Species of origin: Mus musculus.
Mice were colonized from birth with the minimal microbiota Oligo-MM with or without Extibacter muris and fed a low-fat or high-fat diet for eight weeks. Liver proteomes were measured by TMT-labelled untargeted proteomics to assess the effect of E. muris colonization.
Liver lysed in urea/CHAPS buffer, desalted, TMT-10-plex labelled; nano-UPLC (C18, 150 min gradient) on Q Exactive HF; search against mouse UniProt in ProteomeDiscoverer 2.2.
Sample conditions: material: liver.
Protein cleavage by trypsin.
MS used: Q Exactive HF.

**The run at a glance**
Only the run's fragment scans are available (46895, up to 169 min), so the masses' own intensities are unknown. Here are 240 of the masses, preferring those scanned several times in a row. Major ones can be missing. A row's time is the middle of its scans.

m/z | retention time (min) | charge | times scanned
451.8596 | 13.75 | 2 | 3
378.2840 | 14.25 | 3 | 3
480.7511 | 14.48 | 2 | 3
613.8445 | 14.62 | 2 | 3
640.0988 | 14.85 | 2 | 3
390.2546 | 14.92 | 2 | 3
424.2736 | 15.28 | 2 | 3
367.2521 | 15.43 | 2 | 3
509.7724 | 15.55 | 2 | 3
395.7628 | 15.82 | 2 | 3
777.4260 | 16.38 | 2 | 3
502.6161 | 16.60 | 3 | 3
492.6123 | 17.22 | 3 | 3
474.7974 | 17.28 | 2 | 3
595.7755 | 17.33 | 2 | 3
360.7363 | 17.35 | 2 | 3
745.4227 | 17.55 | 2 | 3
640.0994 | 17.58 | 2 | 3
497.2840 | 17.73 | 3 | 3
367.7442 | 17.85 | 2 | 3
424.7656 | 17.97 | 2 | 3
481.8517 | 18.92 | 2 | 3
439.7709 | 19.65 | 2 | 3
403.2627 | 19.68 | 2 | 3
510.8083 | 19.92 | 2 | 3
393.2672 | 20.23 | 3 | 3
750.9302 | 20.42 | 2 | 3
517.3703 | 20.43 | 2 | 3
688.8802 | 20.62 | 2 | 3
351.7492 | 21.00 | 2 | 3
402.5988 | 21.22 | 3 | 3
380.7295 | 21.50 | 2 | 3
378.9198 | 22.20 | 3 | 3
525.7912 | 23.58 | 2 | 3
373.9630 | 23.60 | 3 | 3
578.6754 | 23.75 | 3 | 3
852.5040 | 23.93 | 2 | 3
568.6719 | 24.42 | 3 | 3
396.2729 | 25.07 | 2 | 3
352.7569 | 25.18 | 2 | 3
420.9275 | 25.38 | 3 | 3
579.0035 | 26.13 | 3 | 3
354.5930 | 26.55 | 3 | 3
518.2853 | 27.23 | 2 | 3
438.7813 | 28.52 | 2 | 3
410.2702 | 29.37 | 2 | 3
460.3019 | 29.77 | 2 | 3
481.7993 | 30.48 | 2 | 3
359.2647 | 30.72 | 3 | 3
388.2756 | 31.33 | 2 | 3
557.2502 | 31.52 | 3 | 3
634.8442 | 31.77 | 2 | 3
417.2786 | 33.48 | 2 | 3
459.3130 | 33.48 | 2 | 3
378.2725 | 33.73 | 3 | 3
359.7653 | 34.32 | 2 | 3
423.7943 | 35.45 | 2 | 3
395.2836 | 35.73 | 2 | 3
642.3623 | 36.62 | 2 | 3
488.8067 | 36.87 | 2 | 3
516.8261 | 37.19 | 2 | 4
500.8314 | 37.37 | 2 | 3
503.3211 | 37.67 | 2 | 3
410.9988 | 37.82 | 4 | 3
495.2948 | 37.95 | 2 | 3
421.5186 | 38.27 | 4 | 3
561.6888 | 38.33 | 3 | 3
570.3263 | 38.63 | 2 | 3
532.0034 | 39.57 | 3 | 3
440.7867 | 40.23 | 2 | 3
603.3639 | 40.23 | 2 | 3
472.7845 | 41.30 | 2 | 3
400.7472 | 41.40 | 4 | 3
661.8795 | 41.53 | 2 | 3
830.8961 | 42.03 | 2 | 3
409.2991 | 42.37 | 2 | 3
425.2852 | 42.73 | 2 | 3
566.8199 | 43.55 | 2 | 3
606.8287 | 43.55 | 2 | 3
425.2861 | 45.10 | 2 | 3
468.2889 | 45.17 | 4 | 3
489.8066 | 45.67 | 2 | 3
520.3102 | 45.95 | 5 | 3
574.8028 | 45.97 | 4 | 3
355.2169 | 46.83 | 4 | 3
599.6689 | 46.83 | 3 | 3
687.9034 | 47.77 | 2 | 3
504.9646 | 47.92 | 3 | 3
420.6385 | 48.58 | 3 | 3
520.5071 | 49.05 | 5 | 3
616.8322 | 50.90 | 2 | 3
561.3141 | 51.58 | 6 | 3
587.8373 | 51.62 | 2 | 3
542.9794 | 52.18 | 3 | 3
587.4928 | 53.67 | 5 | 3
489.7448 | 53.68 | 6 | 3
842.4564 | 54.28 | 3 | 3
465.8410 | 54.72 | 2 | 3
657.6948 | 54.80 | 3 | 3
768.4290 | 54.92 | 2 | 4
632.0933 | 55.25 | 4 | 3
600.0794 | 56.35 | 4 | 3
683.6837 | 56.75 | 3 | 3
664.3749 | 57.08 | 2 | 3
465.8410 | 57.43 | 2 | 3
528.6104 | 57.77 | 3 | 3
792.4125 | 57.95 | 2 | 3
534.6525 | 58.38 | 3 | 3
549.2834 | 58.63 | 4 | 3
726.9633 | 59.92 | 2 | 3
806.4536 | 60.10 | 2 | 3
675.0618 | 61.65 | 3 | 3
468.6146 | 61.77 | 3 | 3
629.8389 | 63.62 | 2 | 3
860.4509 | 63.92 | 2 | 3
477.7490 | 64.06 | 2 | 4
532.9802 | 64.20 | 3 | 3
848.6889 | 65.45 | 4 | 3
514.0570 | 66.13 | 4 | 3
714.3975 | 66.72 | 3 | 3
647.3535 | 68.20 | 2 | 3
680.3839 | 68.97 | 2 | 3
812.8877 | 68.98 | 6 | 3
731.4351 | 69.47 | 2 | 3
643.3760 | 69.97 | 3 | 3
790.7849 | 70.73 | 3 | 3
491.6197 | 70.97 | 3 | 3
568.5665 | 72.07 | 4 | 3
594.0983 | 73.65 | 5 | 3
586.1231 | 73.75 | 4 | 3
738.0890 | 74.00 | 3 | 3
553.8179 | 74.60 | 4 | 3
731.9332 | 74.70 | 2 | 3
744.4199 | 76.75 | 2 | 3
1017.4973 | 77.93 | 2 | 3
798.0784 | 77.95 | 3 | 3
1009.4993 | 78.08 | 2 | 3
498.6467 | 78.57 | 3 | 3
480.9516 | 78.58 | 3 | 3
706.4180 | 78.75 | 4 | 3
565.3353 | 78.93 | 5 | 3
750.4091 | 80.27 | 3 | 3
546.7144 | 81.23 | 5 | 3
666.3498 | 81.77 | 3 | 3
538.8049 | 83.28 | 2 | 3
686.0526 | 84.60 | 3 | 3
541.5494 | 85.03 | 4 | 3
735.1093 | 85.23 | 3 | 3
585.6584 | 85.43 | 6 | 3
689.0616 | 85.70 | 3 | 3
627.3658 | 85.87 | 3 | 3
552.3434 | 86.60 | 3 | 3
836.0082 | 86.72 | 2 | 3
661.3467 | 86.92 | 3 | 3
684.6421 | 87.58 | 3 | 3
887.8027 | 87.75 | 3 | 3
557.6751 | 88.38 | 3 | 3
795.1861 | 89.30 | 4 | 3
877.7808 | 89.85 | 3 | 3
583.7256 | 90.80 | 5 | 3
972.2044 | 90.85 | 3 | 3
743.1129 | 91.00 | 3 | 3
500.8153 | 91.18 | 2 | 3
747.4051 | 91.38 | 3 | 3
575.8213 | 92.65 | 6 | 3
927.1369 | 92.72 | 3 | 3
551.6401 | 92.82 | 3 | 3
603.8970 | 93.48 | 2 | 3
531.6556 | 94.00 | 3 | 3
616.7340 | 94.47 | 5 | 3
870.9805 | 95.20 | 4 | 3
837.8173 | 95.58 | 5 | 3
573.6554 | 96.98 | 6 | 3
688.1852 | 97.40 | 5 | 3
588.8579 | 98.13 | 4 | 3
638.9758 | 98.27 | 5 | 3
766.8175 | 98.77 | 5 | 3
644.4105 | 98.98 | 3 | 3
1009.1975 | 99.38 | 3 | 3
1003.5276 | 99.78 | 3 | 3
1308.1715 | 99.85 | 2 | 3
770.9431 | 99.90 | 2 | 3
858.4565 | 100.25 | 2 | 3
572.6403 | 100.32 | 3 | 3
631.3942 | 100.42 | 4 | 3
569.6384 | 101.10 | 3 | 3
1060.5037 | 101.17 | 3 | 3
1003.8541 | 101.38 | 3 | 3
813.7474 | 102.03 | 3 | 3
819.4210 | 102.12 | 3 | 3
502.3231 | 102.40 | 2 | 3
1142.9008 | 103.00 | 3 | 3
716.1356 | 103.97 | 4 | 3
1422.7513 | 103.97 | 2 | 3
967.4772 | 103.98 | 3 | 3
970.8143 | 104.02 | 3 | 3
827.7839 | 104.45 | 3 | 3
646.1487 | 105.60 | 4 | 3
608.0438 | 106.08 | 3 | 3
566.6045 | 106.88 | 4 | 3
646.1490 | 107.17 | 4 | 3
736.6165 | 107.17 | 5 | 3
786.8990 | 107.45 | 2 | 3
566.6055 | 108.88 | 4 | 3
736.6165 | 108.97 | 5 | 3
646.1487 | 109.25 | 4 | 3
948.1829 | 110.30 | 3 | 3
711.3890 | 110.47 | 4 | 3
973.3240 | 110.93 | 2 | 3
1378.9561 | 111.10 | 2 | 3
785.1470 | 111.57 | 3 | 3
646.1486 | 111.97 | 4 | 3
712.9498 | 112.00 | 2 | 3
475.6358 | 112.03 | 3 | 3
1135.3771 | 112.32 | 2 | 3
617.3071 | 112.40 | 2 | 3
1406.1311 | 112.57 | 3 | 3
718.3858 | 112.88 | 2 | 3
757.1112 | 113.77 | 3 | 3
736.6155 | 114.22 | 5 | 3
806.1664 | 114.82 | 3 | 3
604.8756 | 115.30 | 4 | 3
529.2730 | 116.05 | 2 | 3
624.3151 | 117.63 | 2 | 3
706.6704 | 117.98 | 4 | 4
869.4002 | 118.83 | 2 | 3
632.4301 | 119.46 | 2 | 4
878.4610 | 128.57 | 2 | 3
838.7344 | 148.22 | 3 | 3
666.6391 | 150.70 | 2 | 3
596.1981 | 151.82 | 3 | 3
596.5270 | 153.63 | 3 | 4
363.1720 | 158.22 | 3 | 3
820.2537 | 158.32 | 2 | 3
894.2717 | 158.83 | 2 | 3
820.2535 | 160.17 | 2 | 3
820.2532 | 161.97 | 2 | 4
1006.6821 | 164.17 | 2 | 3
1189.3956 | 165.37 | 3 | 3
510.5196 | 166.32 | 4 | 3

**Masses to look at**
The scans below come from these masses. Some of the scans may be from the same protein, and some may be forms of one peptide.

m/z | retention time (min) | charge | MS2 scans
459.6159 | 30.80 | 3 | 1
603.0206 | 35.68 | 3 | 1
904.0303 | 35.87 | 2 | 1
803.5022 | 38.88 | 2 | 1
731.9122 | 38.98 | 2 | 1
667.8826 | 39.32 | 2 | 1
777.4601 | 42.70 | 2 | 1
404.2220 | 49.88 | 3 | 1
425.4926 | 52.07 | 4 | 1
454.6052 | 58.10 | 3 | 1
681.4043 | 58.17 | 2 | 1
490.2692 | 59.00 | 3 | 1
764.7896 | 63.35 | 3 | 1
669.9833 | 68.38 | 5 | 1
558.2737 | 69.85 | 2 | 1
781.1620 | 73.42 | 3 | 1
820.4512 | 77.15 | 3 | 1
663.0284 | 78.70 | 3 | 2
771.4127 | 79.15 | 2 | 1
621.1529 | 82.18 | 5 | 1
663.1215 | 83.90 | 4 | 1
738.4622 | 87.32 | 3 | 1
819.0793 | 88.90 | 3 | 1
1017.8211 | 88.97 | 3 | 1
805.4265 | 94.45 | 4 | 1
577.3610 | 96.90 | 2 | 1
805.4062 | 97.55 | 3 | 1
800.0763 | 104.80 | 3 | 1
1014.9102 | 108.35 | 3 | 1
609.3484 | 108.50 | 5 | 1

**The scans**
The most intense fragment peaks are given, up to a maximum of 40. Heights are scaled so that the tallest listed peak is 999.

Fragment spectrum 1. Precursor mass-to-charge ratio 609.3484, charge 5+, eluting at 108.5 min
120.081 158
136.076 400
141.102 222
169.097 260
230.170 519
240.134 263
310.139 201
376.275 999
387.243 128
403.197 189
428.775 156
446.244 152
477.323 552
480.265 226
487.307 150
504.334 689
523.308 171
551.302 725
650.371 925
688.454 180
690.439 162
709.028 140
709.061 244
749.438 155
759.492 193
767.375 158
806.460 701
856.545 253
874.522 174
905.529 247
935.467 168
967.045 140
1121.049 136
Rank 1: (tmt)-SYAVVGVPPDVMGIGPAYAIPAALQK(tmt)
Conf.: 0.90
Protein: 3-ketoacyl-CoA thiolase B, peroxisomal (Acaa1b, Q8VCH0) (or a close relative)
Peak identities:
ion	m/z
Y immonium	136.076
internal-PA-28	141.102
internal-PA	169.097
whole tag	230.170
internal-PAA	240.134
internal-PPD	310.139
y1	376.275
internal-PAYA	403.197
y6^2+	428.775
b2	480.265
y2-17	487.307
y2	504.334
a3	523.308
b3	551.302
b4	650.371
y4	688.454
b5	749.438
y5	759.492
b6	806.460
y6	856.545
b7	905.529

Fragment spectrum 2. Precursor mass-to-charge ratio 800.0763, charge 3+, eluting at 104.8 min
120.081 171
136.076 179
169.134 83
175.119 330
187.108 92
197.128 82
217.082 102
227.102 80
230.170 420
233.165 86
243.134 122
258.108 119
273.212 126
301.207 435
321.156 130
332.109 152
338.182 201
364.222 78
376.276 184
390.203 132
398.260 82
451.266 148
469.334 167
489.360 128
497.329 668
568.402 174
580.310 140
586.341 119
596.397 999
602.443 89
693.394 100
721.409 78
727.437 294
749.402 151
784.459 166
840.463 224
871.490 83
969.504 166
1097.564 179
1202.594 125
Rank 1: (tmt)-APVVMGSSEDVQEFLEIYR
Conf.: 0.99
Protein: Fructose-1,6-bisphosphatase 1 (Fbp1, Q9QXD6)
Peak identities:
ion	m/z
F immonium	120.081
Y immonium	136.076
internal-PV-28	169.134
y1	175.119
internal-PV	197.128
internal-SE	217.082
whole tag	230.170
internal-LE	243.134
internal-QE	258.108
a1	273.212
b1	301.207
y2-17	321.156
internal-SED	332.109
y2	338.182
internal-EFL	390.203
b2	398.260
y3	451.266
a3	469.334
b3	497.329
a4	568.402
y4	580.310
b4	596.397
y5	693.394
b5	727.437
b6	784.459
y6	840.463
b7	871.490
y7	969.504
y8	1097.564
b10	1202.594

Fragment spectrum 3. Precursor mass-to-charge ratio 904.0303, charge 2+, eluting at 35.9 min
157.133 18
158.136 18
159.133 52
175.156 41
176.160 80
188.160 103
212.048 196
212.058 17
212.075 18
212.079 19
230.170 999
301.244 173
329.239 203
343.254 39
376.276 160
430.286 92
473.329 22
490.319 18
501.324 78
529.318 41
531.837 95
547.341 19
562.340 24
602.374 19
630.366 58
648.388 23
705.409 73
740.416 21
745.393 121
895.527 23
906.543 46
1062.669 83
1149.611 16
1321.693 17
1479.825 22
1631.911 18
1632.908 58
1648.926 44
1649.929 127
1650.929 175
Rank 1: (tmt)-VTAEDK(tmt)GTGNK(tmt)
Conf.: 0.99
Protein: Endoplasmic reticulum chaperone BiP (Hspa5, P20029)
Peak identities:
ion	m/z
whole tag	230.170
a1	301.244
b1	329.239
y1	376.276
b2	430.286
a3	473.329
y2	490.319
b3	501.324
y6^2+	531.837
y3	547.341
a4	602.374
b4	630.366
y4	648.388
y5	705.409
b5	745.393
y6	1062.669

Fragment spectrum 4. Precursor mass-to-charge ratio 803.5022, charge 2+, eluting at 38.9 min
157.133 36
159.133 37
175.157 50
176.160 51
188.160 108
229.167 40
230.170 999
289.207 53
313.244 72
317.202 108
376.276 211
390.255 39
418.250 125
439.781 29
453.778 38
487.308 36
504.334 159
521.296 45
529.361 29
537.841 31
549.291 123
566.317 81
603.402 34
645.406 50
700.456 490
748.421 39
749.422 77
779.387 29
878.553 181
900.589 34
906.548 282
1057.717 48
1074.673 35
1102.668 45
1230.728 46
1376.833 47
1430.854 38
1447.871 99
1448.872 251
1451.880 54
Rank 1: (tmt)-STMK(tmt)PVQK(tmt)
Conf.: 0.99
Protein: Endoplasmic reticulum chaperone BiP (Hspa5, P20029)
Peak identities:
ion	m/z
whole tag	230.170
a1	289.207
b1	317.202
y1	376.276
a2	390.255
b2	418.250
b4^2+	453.778
y2-17	487.308
y2	504.334
a3	521.296
y5^2+	529.361
b3	549.291
y3	603.402
y7^2+	645.406
y4	700.456
a4	878.553
b4	906.548
y5	1057.717
a6	1074.673
b6	1102.668
b7	1230.728

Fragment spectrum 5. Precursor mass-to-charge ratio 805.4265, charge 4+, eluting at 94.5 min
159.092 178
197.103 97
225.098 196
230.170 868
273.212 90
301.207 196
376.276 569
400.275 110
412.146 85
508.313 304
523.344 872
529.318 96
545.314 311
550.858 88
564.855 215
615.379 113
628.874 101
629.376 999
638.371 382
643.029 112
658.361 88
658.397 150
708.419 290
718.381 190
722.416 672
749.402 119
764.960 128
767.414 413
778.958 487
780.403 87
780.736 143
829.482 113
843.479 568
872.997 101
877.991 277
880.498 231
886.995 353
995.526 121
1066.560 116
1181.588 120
Rank 1: (tmt)-AVEEK(tmt)IEWLESHQDADIEDFK(tmt)
Conf.: 0.99
Protein: Endoplasmic reticulum chaperone BiP (Hspa5, P20029)
Peak identities:
ion	m/z
W immonium	159.092
internal-SH-28	197.103
internal-SH	225.098
whole tag	230.170
a1	273.212
b1	301.207
y1	376.276
b2	400.275
b5^2+	508.313
y2	523.344
b3	529.318
b6^2+	564.855
b7^2+	629.376
y3	638.371
b4	658.361
b14^3+	718.381
b8^2+	722.416
y4-18	749.402
y4	767.414
b9^2+	778.958
b16^3+	780.403
b16^3+ M+1	780.736
b10^2+	843.479
b11-18^2+	877.991
y5	880.498
b11^2+	886.995
y6	995.526
y7	1066.560
y8	1181.588

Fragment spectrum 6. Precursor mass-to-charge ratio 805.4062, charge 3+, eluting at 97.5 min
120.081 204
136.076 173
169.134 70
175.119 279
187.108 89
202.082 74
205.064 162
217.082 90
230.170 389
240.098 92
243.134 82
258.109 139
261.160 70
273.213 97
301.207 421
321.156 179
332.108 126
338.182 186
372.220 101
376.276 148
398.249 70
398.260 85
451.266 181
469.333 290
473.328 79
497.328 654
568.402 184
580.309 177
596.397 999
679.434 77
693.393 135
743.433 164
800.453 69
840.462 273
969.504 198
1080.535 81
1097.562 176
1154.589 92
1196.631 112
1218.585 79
Relative to scan 2, the neutral mass is about 15.99 Da heavier. The peaks in common include that scan's y1, y2, y3, y4, y5, y6, y7 and y8. Shifted by that mass: scan 2's b5 to 743.433, b6 to 800.453, b10 to 1218.585.
Rank 1: (tmt)-APVVM(ox)GSSEDVQEFLEIYR
Conf.: 0.99
Protein: Fructose-1,6-bisphosphatase 1 (Fbp1, Q9QXD6)
Peak identities:
ion	m/z
F immonium	120.081
Y immonium	136.076
y1	175.119
internal-M(ox)G	205.064
internal-SE	217.082
whole tag	230.170
internal-QE-18	240.098
internal-LE	243.134
internal-QE	258.109
internal-FL	261.160
a1	273.213
b1	301.207
y2-17	321.156
internal-SED	332.108
y2	338.182
b2	398.260
y3	451.266
a3	469.333
b3	497.328
a4	568.402
y4	580.309
b4	596.397
b5-64	679.434
y5	693.393
b5	743.433
b6	800.453
y6	840.462
y7	969.504
y8-17	1080.535
y8	1097.562
b10-64	1154.589
y9	1196.631
b10	1218.585

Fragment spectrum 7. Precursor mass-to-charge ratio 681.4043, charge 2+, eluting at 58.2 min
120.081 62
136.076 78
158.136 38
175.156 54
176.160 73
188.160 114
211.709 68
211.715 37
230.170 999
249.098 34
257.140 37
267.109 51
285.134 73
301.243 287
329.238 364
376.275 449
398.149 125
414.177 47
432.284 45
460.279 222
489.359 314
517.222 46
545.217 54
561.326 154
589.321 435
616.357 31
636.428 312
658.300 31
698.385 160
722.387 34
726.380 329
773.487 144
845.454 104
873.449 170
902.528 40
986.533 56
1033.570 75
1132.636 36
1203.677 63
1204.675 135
Rank 1: (tmt)-VMEHFIK(tmt)
Conf.: 0.99
Protein: Endoplasmic reticulum chaperone BiP (Hspa5, P20029)
Peak identities:
ion	m/z
F immonium	120.081
whole tag	230.170
internal-EH-18	249.098
internal-HF-28	257.140
internal-EH	267.109
internal-HF	285.134
a1	301.243
b1	329.238
y1	376.275
internal-MEH	398.149
internal-EHF	414.177
a2	432.284
b2	460.279
y2	489.359
internal-MEHF	545.217
a3	561.326
b3	589.321
y3	636.428
a4	698.385
b4	726.380
y4	773.487
a5	845.454
b5	873.449
y5	902.528
b6	986.533
y6	1033.570

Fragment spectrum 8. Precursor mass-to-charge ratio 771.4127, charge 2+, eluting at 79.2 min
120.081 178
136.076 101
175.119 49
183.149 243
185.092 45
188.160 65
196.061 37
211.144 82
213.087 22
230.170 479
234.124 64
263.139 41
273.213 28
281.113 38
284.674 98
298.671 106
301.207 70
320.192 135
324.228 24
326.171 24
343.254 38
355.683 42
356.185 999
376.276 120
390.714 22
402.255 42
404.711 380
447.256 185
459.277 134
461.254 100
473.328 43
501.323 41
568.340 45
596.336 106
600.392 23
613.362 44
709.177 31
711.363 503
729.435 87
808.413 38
Rank 1: (tmt)-ATGHDPIILNFD
Conf.: 0.99
Protein: Prolyl-tRNA synthetase associated domain-containing protein 1 (Prorsd1, Q9D820)
Peak identities:
ion	m/z
F immonium	120.081
whole tag	230.170
a1	273.213
y2	281.113
b1	301.207
internal-PII	324.228
internal-DPI	326.171
b2	402.255
b6^2+	404.711
b3	459.277
b7^2+	461.254
a4	568.340
b4	596.336
b5	711.363
b6	808.413

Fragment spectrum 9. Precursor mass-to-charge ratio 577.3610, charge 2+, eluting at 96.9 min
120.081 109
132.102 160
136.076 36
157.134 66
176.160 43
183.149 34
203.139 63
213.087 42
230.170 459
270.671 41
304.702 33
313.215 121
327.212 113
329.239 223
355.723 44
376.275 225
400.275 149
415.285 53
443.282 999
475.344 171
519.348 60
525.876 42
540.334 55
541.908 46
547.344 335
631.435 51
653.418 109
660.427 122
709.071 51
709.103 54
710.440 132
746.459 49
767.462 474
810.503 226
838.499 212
Rank 1: (tmt)-VNPLGGAIAL
Conf.: 0.99
Protein: 3-ketoacyl-CoA thiolase B, peroxisomal (Acaa1b, Q8VCH0) (or a close relative)
Peak identities:
ion	m/z
y1	132.102
y2	203.139
whole tag	230.170
b1	329.239
a2	415.285
b2	443.282
b3	540.334
b4	653.418
b5	710.440
b6	767.462
a7	810.503
b7	838.499

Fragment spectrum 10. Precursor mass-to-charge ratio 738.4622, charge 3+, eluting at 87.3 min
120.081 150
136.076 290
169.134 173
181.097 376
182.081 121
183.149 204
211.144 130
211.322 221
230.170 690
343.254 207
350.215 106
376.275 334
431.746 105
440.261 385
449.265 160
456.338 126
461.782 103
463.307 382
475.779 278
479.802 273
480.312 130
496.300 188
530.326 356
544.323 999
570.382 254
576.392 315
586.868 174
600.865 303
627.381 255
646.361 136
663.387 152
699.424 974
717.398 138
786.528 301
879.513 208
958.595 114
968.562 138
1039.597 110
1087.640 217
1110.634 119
Rank 1: (tmt)-K(tmt)ELEEIVQPIISK(tmt)
Conf.: 0.99
Protein: Endoplasmic reticulum chaperone BiP (Hspa5, P20029)
Peak identities:
ion	m/z
whole tag	230.170
y1	376.275
y2	463.307
b4^2+	479.802
b5^2+	544.323
y3	576.392
b6^2+	600.865
y5	786.528
b4	958.595
b5	1087.640

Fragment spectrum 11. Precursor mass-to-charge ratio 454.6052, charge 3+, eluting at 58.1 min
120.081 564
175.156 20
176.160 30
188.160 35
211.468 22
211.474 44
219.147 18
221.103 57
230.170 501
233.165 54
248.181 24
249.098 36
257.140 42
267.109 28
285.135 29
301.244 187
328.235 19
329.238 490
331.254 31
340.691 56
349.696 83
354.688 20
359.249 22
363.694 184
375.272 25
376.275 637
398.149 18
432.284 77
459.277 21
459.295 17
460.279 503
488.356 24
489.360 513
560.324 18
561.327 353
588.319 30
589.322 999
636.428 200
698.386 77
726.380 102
The same neutral mass as scan 7, in a different charge state and at about the same time. Recurring here: scan 7's b1, b2, b3, b4, y1, y2 and y3.
Rank 1: (tmt)-VMEHFIK(tmt)
Conf.: 0.99
Protein: Endoplasmic reticulum chaperone BiP (Hspa5, P20029)
Peak identities:
ion	m/z
F immonium	120.081
whole tag	230.170
internal-EH-18	249.098
internal-HF-28	257.140
internal-EH	267.109
internal-HF	285.135
a1	301.244
b1	329.238
b4-18^2+	354.688
y1-17	359.249
b4^2+	363.694
y1	376.275
internal-MEH	398.149
a2	432.284
b2	460.279
y2	489.360
a3	561.327
b3	589.322
y3	636.428
a4	698.386
b4	726.380

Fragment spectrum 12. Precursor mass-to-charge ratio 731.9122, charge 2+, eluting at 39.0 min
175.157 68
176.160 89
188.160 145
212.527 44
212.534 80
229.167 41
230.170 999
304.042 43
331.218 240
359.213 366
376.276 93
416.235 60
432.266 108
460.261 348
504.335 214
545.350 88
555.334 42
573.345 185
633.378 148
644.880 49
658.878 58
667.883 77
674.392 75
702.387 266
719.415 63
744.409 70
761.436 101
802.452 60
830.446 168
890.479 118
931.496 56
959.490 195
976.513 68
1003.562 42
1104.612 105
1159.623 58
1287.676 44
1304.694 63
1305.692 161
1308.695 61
Rank 1: (tmt)-ETIEQEK(tmt)Q
Conf.: 0.99
Protein: Thymosin beta-4 (Tmsb4x, P20065)
Peak identities:
ion	m/z
whole tag	230.170
a1	331.218
b1	359.213
a2	432.266
b2	460.261
y2	504.335
a3	545.350
b3-18	555.334
b3	573.345
y3	633.378
b7^2+	658.878
a4	674.392
b4	702.387
y4-17	744.409
y4	761.436
a5	802.452
b5	830.446
y5	890.479
a6	931.496
b6	959.490
y6	1003.562
y7	1104.612

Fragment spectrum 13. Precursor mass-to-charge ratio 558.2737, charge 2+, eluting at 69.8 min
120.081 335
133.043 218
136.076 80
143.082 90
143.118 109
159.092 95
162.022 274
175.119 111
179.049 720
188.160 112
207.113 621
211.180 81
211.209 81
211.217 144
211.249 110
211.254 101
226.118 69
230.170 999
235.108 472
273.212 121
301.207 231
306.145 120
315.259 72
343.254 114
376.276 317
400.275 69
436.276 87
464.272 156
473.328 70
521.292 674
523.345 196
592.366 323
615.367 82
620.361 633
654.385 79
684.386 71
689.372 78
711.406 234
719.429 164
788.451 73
Rank 1: (tmt)-AYGVVSMC(cam)
Conf.: 0.99
Protein: 3-ketoacyl-CoA thiolase B, peroxisomal (Acaa1b, Q8VCH0) (or a close relative)
Peak identities:
ion	m/z
C(cam) immonium	133.043
Y immonium	136.076
y1	179.049
whole tag	230.170
a1	273.212
b1	301.207
a2	436.276
b2	464.272
b3	521.292
a4	592.366
b4	620.361
b5	719.429
b6-18	788.451

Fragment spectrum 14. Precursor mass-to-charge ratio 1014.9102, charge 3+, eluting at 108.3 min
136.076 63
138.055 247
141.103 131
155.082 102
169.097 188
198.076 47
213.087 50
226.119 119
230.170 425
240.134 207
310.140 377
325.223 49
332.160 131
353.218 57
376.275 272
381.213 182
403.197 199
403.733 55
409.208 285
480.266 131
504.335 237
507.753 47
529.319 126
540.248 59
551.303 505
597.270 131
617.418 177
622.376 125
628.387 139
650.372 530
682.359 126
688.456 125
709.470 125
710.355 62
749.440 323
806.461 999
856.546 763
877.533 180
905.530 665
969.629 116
The same neutral mass as scan 1, at another charge and at about the same time. The peaks in common include scan 1's b4, b5, b6, b7, y1, y2, y4 and y6.
Rank 1: (tmt)-SYAVVGVPPDVMGIGPAYAIPAALQK(tmt)
Conf.: 0.90
Protein: 3-ketoacyl-CoA thiolase B, peroxisomal (Acaa1b, Q8VCH0) (or a close relative)
Peak identities:
ion	m/z
Y immonium	136.076
internal-PA-28	141.103
internal-GP	155.082
internal-PA	169.097
internal-PD	213.087
internal-GPA	226.119
whole tag	230.170
internal-PAA	240.134
internal-PPD	310.140
internal-PAY	332.160
internal-VGVP	353.218
y1	376.275
internal-PAYA	403.197
internal-VPPD	409.208
b2	480.266
y2	504.335
internal-PPDVM	540.248
b3	551.303
internal-PPDVMG	597.270
y3	617.418
a4	622.376
b4	650.372
y4	688.456
b5	749.440
b6	806.461
y6	856.546
a7	877.533
b7	905.530
y7	969.629

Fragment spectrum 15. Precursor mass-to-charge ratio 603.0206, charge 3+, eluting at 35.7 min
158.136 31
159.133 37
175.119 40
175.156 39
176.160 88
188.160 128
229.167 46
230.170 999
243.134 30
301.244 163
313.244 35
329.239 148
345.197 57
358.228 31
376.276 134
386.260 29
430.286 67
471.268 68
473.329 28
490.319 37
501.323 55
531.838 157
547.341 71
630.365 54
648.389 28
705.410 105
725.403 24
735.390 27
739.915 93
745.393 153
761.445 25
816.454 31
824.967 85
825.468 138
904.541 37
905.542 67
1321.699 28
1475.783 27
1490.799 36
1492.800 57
The same neutral mass as scan 3, at another charge and at about the same time. Recurring here: scan 3's b4, b5, y1, y2, y3, y4, y5 and y6^2+.
Rank 1: (tmt)-VTAEDK(tmt)GTGNK(tmt)
Conf.: 0.99
Protein: Endoplasmic reticulum chaperone BiP (Hspa5, P20029)
Peak identities:
ion	m/z
whole tag	230.170
a1	301.244
b1	329.239
y1	376.276
b2	430.286
a3	473.329
y2	490.319
b3	501.323
y6^2+	531.838
y3	547.341
b4	630.365
y4	648.389
y5	705.410
y10^2+	739.915
b5	745.393

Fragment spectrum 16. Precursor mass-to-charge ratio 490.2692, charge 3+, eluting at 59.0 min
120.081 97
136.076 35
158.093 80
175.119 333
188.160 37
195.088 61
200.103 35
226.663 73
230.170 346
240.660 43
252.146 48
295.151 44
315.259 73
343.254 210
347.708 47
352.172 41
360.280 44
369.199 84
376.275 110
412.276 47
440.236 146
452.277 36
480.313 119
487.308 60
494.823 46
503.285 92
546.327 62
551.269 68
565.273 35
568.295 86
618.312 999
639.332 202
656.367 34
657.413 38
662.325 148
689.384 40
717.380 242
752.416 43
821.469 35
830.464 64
Rank 1: (tmt)-LC(cam)DVLAQAGHR
Conf.: 0.99
Protein: Sulfite oxidase, mitochondrial (Suox, Q8R086)
Peak identities:
ion	m/z
y1-17	158.093
y1	175.119
internal-GH	195.088
internal-AQ	200.103
whole tag	230.170
y2-17	295.151
a1	315.259
b1	343.254
y3-17	352.172
y3	369.199
y4	440.236
b2	503.285
y5-17	551.269
y5	568.295
b3	618.312
y6	639.332
a4	689.384
b4	717.380
y7	752.416
b5	830.464

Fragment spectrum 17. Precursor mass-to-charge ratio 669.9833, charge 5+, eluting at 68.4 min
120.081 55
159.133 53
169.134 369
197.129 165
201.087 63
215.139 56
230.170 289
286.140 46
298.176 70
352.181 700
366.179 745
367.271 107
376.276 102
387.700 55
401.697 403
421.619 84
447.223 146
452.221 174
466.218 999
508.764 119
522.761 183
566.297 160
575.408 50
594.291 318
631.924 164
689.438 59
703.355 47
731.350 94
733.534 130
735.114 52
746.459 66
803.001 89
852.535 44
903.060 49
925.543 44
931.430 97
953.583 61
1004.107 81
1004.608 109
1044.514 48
Rank 1: (tmt)-GC(cam)FHAEIVPVTTTVLNDK(tmt)GDK(tmt)K(tmt)
Conf.: 0.99
Protein: 3-ketoacyl-CoA thiolase B, peroxisomal (Acaa1b, Q8VCH0)
Peak identities:
ion	m/z
F immonium	120.081
internal-VP-28	169.134
internal-VP	197.129
internal-AE	201.087
whole tag	230.170
internal-PVT	298.176
b4^2+	366.179
y2^2+	367.271
y1	376.276
b5^2+	401.697
y5^3+	421.619
b2	447.223
b6^2+	466.218
b7^2+	522.761
a3	566.297
b3	594.291
y5^2+	631.924
y6^2+	689.438
a4	703.355
b4	731.350
y2	733.534
y14^3+	735.114
y7^2+	746.459
y8^2+	803.001
y9^2+	852.535
y10^2+	903.060
b6	931.430
y11^2+	953.583
y12^2+	1004.107
y12^2+ M+1	1004.608
b7	1044.514

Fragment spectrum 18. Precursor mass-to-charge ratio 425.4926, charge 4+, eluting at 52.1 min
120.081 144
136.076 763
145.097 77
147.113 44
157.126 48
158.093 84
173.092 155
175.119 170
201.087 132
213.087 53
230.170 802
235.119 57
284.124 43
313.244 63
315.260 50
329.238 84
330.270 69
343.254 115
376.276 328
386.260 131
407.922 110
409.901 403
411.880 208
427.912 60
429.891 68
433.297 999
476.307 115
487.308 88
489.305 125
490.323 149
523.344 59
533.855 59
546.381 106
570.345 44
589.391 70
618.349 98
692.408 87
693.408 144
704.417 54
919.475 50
Rank 1: MK(tmt)ETAEAYLGK(tmt)
Conf.: 0.99
Protein: Endoplasmic reticulum chaperone BiP (Hspa5, P20029)
Peak identities:
ion	m/z
Y immonium	136.076
whole tag	230.170
y1	376.276
y2	433.297
b2	489.305
y3	546.381
b3	618.349
b6	919.475

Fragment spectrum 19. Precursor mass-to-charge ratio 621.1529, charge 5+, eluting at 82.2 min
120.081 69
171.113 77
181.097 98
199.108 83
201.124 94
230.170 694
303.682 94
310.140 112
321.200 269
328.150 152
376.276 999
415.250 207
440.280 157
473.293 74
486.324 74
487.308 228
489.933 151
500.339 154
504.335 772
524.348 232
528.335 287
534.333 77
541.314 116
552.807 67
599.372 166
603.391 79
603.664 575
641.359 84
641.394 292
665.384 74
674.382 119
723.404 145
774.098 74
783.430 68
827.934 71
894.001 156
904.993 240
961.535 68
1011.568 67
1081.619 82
Rank 1: (tmt)-AGGLATTGDK(tmt)DILDIVPTEIHQK(tmt) plus a sodium ion in place of a proton (+21.982 Da), site not determined
Conf.: 0.40
Protein: Fructose-1,6-bisphosphatase 1 (Fbp1, Q9QXD6), if the peptide is right
Peak identities:
ion	m/z
internal-GL	171.113
internal-PT-18	181.097
internal-PT	199.108
whole tag	230.170
internal-PTE-18	310.140
y3^2+	321.200
internal-PTE	328.150
y1	376.276
b3	415.250
internal-DK(tmt)	473.293
y2-18	486.324
y2-17	487.308
a4	500.339
y2	504.335
b4	528.335
y7^2+	541.314
b5	599.372
y3	641.394
b11^2+	723.404
b14^2+	904.993
b15^2+	961.535
y7	1081.619

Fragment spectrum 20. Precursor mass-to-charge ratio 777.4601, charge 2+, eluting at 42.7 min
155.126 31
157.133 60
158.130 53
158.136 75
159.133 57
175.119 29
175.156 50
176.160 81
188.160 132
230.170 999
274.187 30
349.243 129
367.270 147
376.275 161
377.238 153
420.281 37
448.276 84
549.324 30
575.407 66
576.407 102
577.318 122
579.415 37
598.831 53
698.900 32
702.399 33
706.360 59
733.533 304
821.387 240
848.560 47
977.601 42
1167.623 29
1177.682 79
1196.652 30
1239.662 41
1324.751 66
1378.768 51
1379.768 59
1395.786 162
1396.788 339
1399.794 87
Rank 1: (tmt)-FAEEDK(tmt)K(tmt)
Conf.: 0.99
Protein: Endoplasmic reticulum chaperone BiP (Hspa5, P20029)
Peak identities:
ion	m/z
whole tag	230.170
a1	349.243
y1	376.275
b1	377.238
a2	420.281
b2	448.276
a3	549.324
b3	577.318
b4	706.360
y2	733.533
b5	821.387
y3	848.560
y4	977.601
y6	1177.682

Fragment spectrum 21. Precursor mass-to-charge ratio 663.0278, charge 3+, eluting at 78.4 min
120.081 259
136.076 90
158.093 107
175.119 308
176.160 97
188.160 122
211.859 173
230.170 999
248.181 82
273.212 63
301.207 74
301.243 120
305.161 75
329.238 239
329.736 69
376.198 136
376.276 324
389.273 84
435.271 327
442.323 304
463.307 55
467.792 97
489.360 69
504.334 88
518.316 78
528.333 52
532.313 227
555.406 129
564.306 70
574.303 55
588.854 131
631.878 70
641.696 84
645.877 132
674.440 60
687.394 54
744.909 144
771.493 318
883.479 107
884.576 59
Rank 1: (tmt)-AK(tmt)FEELNM(ox)DLFR
Conf.: 0.99
Protein: Endoplasmic reticulum chaperone BiP (Hspa5, P20029)
Peak identities:
ion	m/z
F immonium	120.081
y1-17	158.093
y1	175.119
whole tag	230.170
a1	273.212
b1	301.207
y2-17	305.161
b2^2+	329.736
y3	435.271
b4^2+	467.792
b5^2+	532.313
b6^2+	588.854
prec-64^3+	641.696
b7^2+	645.877
Likely also present: (tmt)-VLLPGLQK(tmt), charge 2, m/z 663.45; its peaks: y1 376.276, b2 442.323, y2 504.334, b3 555.406, y4 674.440, y5 771.493, y6 884.576

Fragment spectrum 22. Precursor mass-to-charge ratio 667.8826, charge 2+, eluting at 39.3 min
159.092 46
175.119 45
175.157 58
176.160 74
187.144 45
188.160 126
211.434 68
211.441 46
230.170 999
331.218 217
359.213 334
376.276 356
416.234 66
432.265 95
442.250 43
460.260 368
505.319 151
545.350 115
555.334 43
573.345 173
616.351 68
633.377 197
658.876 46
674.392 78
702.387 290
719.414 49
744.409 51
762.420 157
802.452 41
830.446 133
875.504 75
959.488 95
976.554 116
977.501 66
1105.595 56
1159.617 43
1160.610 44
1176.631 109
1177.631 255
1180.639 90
Against scan 12, this peptide measures about 128.06 Da lighter. Recurring here: scan 12's b1, b2, b3, b4, b5 and b6. Shifted by that mass: that scan's y2 to 376.276 (y1 here), y3 to 505.319 (y2 here), y4 to 633.377 (y3 here), y5 to 762.420 (y4 here), y6 to 875.504 (y5 here).
Rank 1: (tmt)-ETIEQEK(tmt)
Conf.: 0.99
Protein: Thymosin beta-4 (Tmsb4x, P20065) (or a close relative)
Peak identities:
ion	m/z
whole tag	230.170
a1	331.218
b1	359.213
y1	376.276
a2	432.265
b2-18	442.250
b2	460.260
y2	505.319
a3	545.350
b3-18	555.334
b3	573.345
y3-17	616.351
y3	633.377
prec-18^2+	658.876
a4	674.392
b4	702.387
y4-18	744.409
y4	762.420
a5	802.452
b5	830.446
y5	875.504
b6	959.488
y6	976.554

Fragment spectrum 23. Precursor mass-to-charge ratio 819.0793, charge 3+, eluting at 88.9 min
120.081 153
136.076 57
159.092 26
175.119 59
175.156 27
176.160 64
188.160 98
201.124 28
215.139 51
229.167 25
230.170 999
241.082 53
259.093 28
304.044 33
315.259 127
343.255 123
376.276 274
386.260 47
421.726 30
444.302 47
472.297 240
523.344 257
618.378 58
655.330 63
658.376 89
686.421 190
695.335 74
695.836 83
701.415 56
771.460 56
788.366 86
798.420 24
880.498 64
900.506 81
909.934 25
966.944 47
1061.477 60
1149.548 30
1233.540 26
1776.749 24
Relative to scan 5, this peptide measures about 763.46 Da lighter. Recurring here: that scan's y1, y2 and y5.
Rank 1: (tmt)-IEWLESHQDADIEDFK(tmt) plus a sodium ion in place of a proton (+21.982 Da), site not determined
Conf.: 0.90
Protein: Endoplasmic reticulum chaperone BiP (Hspa5, P20029)
Peak identities:
ion	m/z
F immonium	120.081
W immonium	159.092
whole tag	230.170
a1	315.259
b1	343.255
y1	376.276
a2	444.302
b2	472.297
y2	523.344
b3	658.376
b9^2+	695.335
b9^2+ M+1	695.836
b4	771.460
b11^2+	788.366
y5	880.498
b5	900.506
b14^2+	966.944

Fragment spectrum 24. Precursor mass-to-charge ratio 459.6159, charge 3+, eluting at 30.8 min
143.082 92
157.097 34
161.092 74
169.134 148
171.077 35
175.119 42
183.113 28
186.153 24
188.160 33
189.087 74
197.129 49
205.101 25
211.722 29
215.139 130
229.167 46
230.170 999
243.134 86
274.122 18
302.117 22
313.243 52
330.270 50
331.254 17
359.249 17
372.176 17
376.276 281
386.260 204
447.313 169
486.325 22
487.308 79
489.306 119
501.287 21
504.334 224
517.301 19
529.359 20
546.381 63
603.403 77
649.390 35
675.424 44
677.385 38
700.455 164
Against scan 4, this peptide measures about 229.16 Da lighter. Shared peaks include scan 4's y1, y2, y3, y4 and y5^2+. Moved by the same mass: scan 4's b2 to 189.087, b4 to 677.385.
Rank 1: STMK(tmt)PVQK(tmt)
Conf.: 0.99
Protein: Endoplasmic reticulum chaperone BiP (Hspa5, P20029)
Peak identities:
ion	m/z
a2	161.092
b2-18	171.077
b2	189.087
whole tag	230.170
b3-18	302.117
y1-17	359.249
y1	376.276
y2-18	486.325
y2-17	487.308
b7^2+	501.287
y2	504.334
y5^2+	529.359
y3	603.403
a4	649.390
b4	677.385
y4	700.455

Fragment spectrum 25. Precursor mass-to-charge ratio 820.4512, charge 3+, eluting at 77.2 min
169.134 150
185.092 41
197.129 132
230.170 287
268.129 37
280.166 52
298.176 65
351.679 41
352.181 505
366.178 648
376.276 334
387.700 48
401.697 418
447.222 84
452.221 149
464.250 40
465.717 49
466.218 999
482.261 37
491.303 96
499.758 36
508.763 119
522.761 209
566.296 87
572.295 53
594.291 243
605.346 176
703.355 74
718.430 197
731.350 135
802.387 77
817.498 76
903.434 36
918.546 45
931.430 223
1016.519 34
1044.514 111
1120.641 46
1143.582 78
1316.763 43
Against scan 17, this peptide measures about 886.55 Da lighter. The peaks in common include that scan's b4, b4^2+, b5^2+, b6, b6^2+, b7, b7^2+ and y1.
Rank 1: (tmt)-GC(cam)FHAEIVPVTTTVLNDK(tmt)
Conf.: 0.99
Protein: 3-ketoacyl-CoA thiolase B, peroxisomal (Acaa1b, Q8VCH0)
Peak identities:
ion	m/z
internal-VP-28	169.134
internal-VP	197.129
whole tag	230.170
internal-PVT-18	280.166
internal-PVT	298.176
b4^2+	366.178
y1	376.276
b5^2+	401.697
b2	447.222
b6^2+	466.218
y2	491.303
b7^2+	522.761
a3	566.296
b8^2+	572.295
b3	594.291
y3	605.346
a4	703.355
y4	718.430
b4	731.350
b5	802.387
y5	817.498
a6	903.434
y6	918.546
b6	931.430
a7	1016.519
b7	1044.514
y8	1120.641
b8	1143.582
y10	1316.763

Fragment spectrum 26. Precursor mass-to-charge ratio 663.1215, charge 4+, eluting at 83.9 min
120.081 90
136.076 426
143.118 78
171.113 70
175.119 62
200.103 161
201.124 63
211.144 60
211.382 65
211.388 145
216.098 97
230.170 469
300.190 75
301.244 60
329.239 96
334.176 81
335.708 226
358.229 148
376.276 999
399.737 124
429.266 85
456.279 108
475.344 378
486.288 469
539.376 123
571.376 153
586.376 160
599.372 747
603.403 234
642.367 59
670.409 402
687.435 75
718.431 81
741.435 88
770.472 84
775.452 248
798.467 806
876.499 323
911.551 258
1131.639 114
Rank 1: (tmt)-QAGIAQLYGIAGSTNVTGDQVK(tmt)
Conf.: 0.99
Protein: Fructose-1,6-bisphosphatase 1 (Fbp1, Q9QXD6)
Peak identities:
ion	m/z
Y immonium	136.076
internal-GI-28	143.118
internal-GI	171.113
internal-AQ	200.103
internal-VT	201.124
internal-TN	216.098
whole tag	230.170
internal-LYG	334.176
b1	358.229
y1	376.276
b2	429.266
y2	475.344
b3	486.288
a4	571.376
y3-17	586.376
b4	599.372
y3	603.403
b5	670.409
y4	718.431
a6	770.472
y5	775.452
b6	798.467
y6	876.499
b7	911.551
b9	1131.639

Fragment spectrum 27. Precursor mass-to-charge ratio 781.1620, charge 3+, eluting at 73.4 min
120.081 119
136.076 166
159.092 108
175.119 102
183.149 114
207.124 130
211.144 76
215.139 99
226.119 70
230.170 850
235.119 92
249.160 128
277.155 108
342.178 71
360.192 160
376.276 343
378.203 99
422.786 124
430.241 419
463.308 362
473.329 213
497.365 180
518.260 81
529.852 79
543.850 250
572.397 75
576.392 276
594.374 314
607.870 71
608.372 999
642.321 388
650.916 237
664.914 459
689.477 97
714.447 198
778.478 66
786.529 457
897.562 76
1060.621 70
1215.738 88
Against scan 10, the neutral mass is about 128.10 Da heavier. Shared peaks include scan 10's y1, y2, y3 and y5. Moved by the same mass, divided by the ion's charge: scan 10's b4^2+ to 543.850 (b5^2+ here), b5 to 1215.738 (b6 here), b5^2+ to 608.372 (b6^2+ here), b6^2+ to 664.914 (b7^2+ here).
Rank 1: (tmt)-KK(tmt)ELEEIVQPIISK(tmt)
Conf.: 0.80
Other possibilities: K(tmt)K(tmt)ELEEIVQPIISK(tmt) (0.20)
Protein: Endoplasmic reticulum chaperone BiP (Hspa5, P20029)
Peak identities (best match):
ion	m/z
internal-PI-28	183.149
internal-PI	211.144
internal-QP	226.119
whole tag	230.170
y1	376.276
b3^2+	422.786
y2	463.308
b5^2+	543.850
y3	576.392
b6^2+	608.372
b7^2+	664.914
y4	689.477
b8^2+	714.447
b9^2+	778.478
y5	786.529
y6-17	897.562
b6	1215.738

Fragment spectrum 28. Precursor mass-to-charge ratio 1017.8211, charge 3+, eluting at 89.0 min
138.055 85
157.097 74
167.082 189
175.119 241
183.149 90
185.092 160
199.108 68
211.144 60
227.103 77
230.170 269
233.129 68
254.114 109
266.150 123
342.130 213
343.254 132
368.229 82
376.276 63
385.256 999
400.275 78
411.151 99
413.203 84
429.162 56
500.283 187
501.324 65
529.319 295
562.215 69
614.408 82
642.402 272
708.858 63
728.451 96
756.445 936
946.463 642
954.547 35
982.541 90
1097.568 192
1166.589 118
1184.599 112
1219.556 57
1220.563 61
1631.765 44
Rank 1: (tmt)-IGELNPEDSM(ox)SPSVEASDPYADDPIR via the M+2 peak
Conf.: 0.85
Protein: Sulfite oxidase, mitochondrial (Suox, Q8R086)
Peak identities:
ion	m/z
internal-SP-28	157.097
internal-SP-18	167.082
y1	175.119
internal-PI-28	183.149
internal-SP	185.092
internal-PE-28	199.108
internal-PI	211.144
internal-PE	227.103
whole tag	230.170
internal-PED	342.130
b1	343.254
y3-17	368.229
y3	385.256
b2	400.275
internal-PSVE	413.203
internal-PEDS	429.162
y4	500.283
a3	501.324
b3	529.319
internal-PYADD	562.215
a4	614.408
b4	642.402
a5	728.451
b5	756.445
y8	946.463
a7	954.547
b7	982.541
b8	1097.568
b9-18	1166.589
b9	1184.599
y11	1219.556
y11 M+1	1220.563
y15	1631.765

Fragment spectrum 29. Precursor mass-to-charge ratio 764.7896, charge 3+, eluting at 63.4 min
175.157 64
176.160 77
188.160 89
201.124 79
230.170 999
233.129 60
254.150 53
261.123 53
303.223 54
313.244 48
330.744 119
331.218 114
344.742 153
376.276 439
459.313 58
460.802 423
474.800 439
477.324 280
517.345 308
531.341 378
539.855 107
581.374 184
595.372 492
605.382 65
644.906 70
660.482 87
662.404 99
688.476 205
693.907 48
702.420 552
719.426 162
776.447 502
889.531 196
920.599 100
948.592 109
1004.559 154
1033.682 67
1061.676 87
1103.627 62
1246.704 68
Rank 1: (tmt)-TK(tmt)PYIQVDIGGGQTK(tmt)
Conf.: 0.99
Protein: Endoplasmic reticulum chaperone BiP (Hspa5, P20029)
Peak identities:
ion	m/z
whole tag	230.170
internal-PY-28	233.129
internal-PY	261.123
a1	303.223
b1	331.218
b2^2+	344.742
y1	376.276
y2-18	459.313
b4^2+	474.800
y2	477.324
b5^2+	531.341
b6^2+	595.372
y3	605.382
b7^2+	644.906
a2	660.482
y4	662.404
b2	688.476
b8-17^2+	693.907
b8^2+	702.420
y5	719.426
y6	776.447
y7	889.531
a4	920.599
b4	948.592
y8	1004.559
a5	1033.682
b5	1061.676
y9	1103.627

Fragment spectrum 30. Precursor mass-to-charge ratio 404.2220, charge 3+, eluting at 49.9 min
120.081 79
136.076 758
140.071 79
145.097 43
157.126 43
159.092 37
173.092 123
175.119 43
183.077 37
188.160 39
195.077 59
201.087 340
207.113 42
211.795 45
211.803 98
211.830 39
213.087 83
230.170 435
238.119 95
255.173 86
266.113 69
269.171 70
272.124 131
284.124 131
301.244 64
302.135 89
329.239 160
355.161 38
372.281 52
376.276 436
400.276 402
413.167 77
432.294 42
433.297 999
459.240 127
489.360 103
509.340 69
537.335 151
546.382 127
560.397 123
Compared with scan 18, the neutral mass is about 488.30 Da lighter. The peaks in common include scan 18's y1, y2 and y3.
Rank 1: ETAEAYLGK(tmt)
Conf.: 0.98
Protein: Endoplasmic reticulum chaperone BiP (Hspa5, P20029)
Peak identities:
ion	m/z
Y immonium	136.076
internal-TA-28	145.097
internal-TA	173.092
internal-AE-18	183.077
internal-AE	201.087
b2-18	213.087
whole tag	230.170
internal-AEA	272.124
b3-18	284.124
b3	302.135
y1	376.276
b4-18	413.167
y2	433.297
y3	546.382

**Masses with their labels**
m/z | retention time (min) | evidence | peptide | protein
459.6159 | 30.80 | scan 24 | STMK(tmt)PVQK(tmt) | Hspa5
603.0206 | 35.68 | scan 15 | (tmt)-VTAEDK(tmt)GTGNK(tmt) | Hspa5
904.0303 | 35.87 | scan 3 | (tmt)-VTAEDK(tmt)GTGNK(tmt) | Hspa5
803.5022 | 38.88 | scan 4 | (tmt)-STMK(tmt)PVQK(tmt) | Hspa5
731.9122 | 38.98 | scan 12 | (tmt)-ETIEQEK(tmt)Q | Tmsb4x
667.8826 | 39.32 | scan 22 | (tmt)-ETIEQEK(tmt) | Tmsb4x (or a close relative)
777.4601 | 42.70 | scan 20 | (tmt)-FAEEDK(tmt)K(tmt) | Hspa5
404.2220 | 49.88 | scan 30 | ETAEAYLGK(tmt) | Hspa5
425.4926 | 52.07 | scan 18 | MK(tmt)ETAEAYLGK(tmt) | Hspa5
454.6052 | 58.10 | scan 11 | (tmt)-VMEHFIK(tmt) | Hspa5
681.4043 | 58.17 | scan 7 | (tmt)-VMEHFIK(tmt) | Hspa5
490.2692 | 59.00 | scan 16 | (tmt)-LC(cam)DVLAQAGHR | Suox
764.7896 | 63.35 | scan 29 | (tmt)-TK(tmt)PYIQVDIGGGQTK(tmt) | Hspa5
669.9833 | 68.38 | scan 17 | (tmt)-GC(cam)FHAEIVPVTTTVLNDK(tmt)GDK(tmt)K(tmt) | Acaa1b
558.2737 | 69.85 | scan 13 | (tmt)-AYGVVSMC(cam) | Acaa1b (or a close relative)
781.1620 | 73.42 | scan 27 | (tmt)-KK(tmt)ELEEIVQPIISK(tmt) (site uncertain) | Hspa5
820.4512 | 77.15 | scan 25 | (tmt)-GC(cam)FHAEIVPVTTTVLNDK(tmt) | Acaa1b
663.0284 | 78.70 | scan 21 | (tmt)-AK(tmt)FEELNM(ox)DLFR | Hspa5
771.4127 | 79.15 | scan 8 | (tmt)-ATGHDPIILNFD | Prorsd1
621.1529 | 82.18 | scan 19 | (tmt)-AGGLATTGDK(tmt)DILDIVPTEIHQK(tmt) plus a sodium ion in place of a proton (+21.982 Da), site not determined (only a guess) | Fbp1, if the peptide is right
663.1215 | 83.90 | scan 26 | (tmt)-QAGIAQLYGIAGSTNVTGDQVK(tmt) | Fbp1
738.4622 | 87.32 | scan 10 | (tmt)-K(tmt)ELEEIVQPIISK(tmt) | Hspa5
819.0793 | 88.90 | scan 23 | (tmt)-IEWLESHQDADIEDFK(tmt) and a sodium ion in place of a proton (+21.982 Da), position not fixed by the fragments | Hspa5
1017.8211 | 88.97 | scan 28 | (tmt)-IGELNPEDSM(ox)SPSVEASDPYADDPIR via the M+2 peak | Suox
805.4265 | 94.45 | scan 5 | (tmt)-AVEEK(tmt)IEWLESHQDADIEDFK(tmt) | Hspa5
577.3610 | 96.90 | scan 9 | (tmt)-VNPLGGAIAL | Acaa1b (or a close relative)
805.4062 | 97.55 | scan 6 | (tmt)-APVVM(ox)GSSEDVQEFLEIYR | Fbp1
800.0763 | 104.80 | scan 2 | (tmt)-APVVMGSSEDVQEFLEIYR | Fbp1
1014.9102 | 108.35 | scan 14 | (tmt)-SYAVVGVPPDVMGIGPAYAIPAALQK(tmt) | Acaa1b (or a close relative)
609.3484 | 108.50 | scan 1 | (tmt)-SYAVVGVPPDVMGIGPAYAIPAALQK(tmt) | Acaa1b (or a close relative)

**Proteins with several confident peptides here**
- Scans 1, 9, 13, 14, 17 and 25: 5 peptides of 3-ketoacyl-CoA thiolase B, peroxisomal (Acaa1b, Q8VCH0). These scans cover residues 217-238, 306-331, 366-375 and 401-408 of its 424 residues. 3 of the peptides could also come from a close relative.
- Scans 2, 6 and 26: 2 peptides of Fructose-1,6-bisphosphatase 1 (Fbp1, Q9QXD6). These scans cover residues 51-72 and 315-333 of its 338 residues. Scan 19 may belong here too.
- Scans 3, 4, 5, 7, 10, 11, 15, 18, 20, 21, 23, 24, 27, 29 and 30: 12 peptides of Endoplasmic reticulum chaperone BiP (Hspa5, P20029). These scans cover residues 125-139, 154-164, 263-269, 326-345, 512-522, 549-555, 598-618 and 621-634 of its 655 residues.
- Scans 12 and 22: 2 peptides of Thymosin beta-4 (Tmsb4x, P20065). These scans cover residues 39-46 of its 50 residues. 1 of the peptides could also come from a close relative.
- Scans 16 and 28: 2 peptides of Sulfite oxidase, mitochondrial (Suox, Q8R086). These scans cover residues 158-183 and 299-309 of its 546 residues.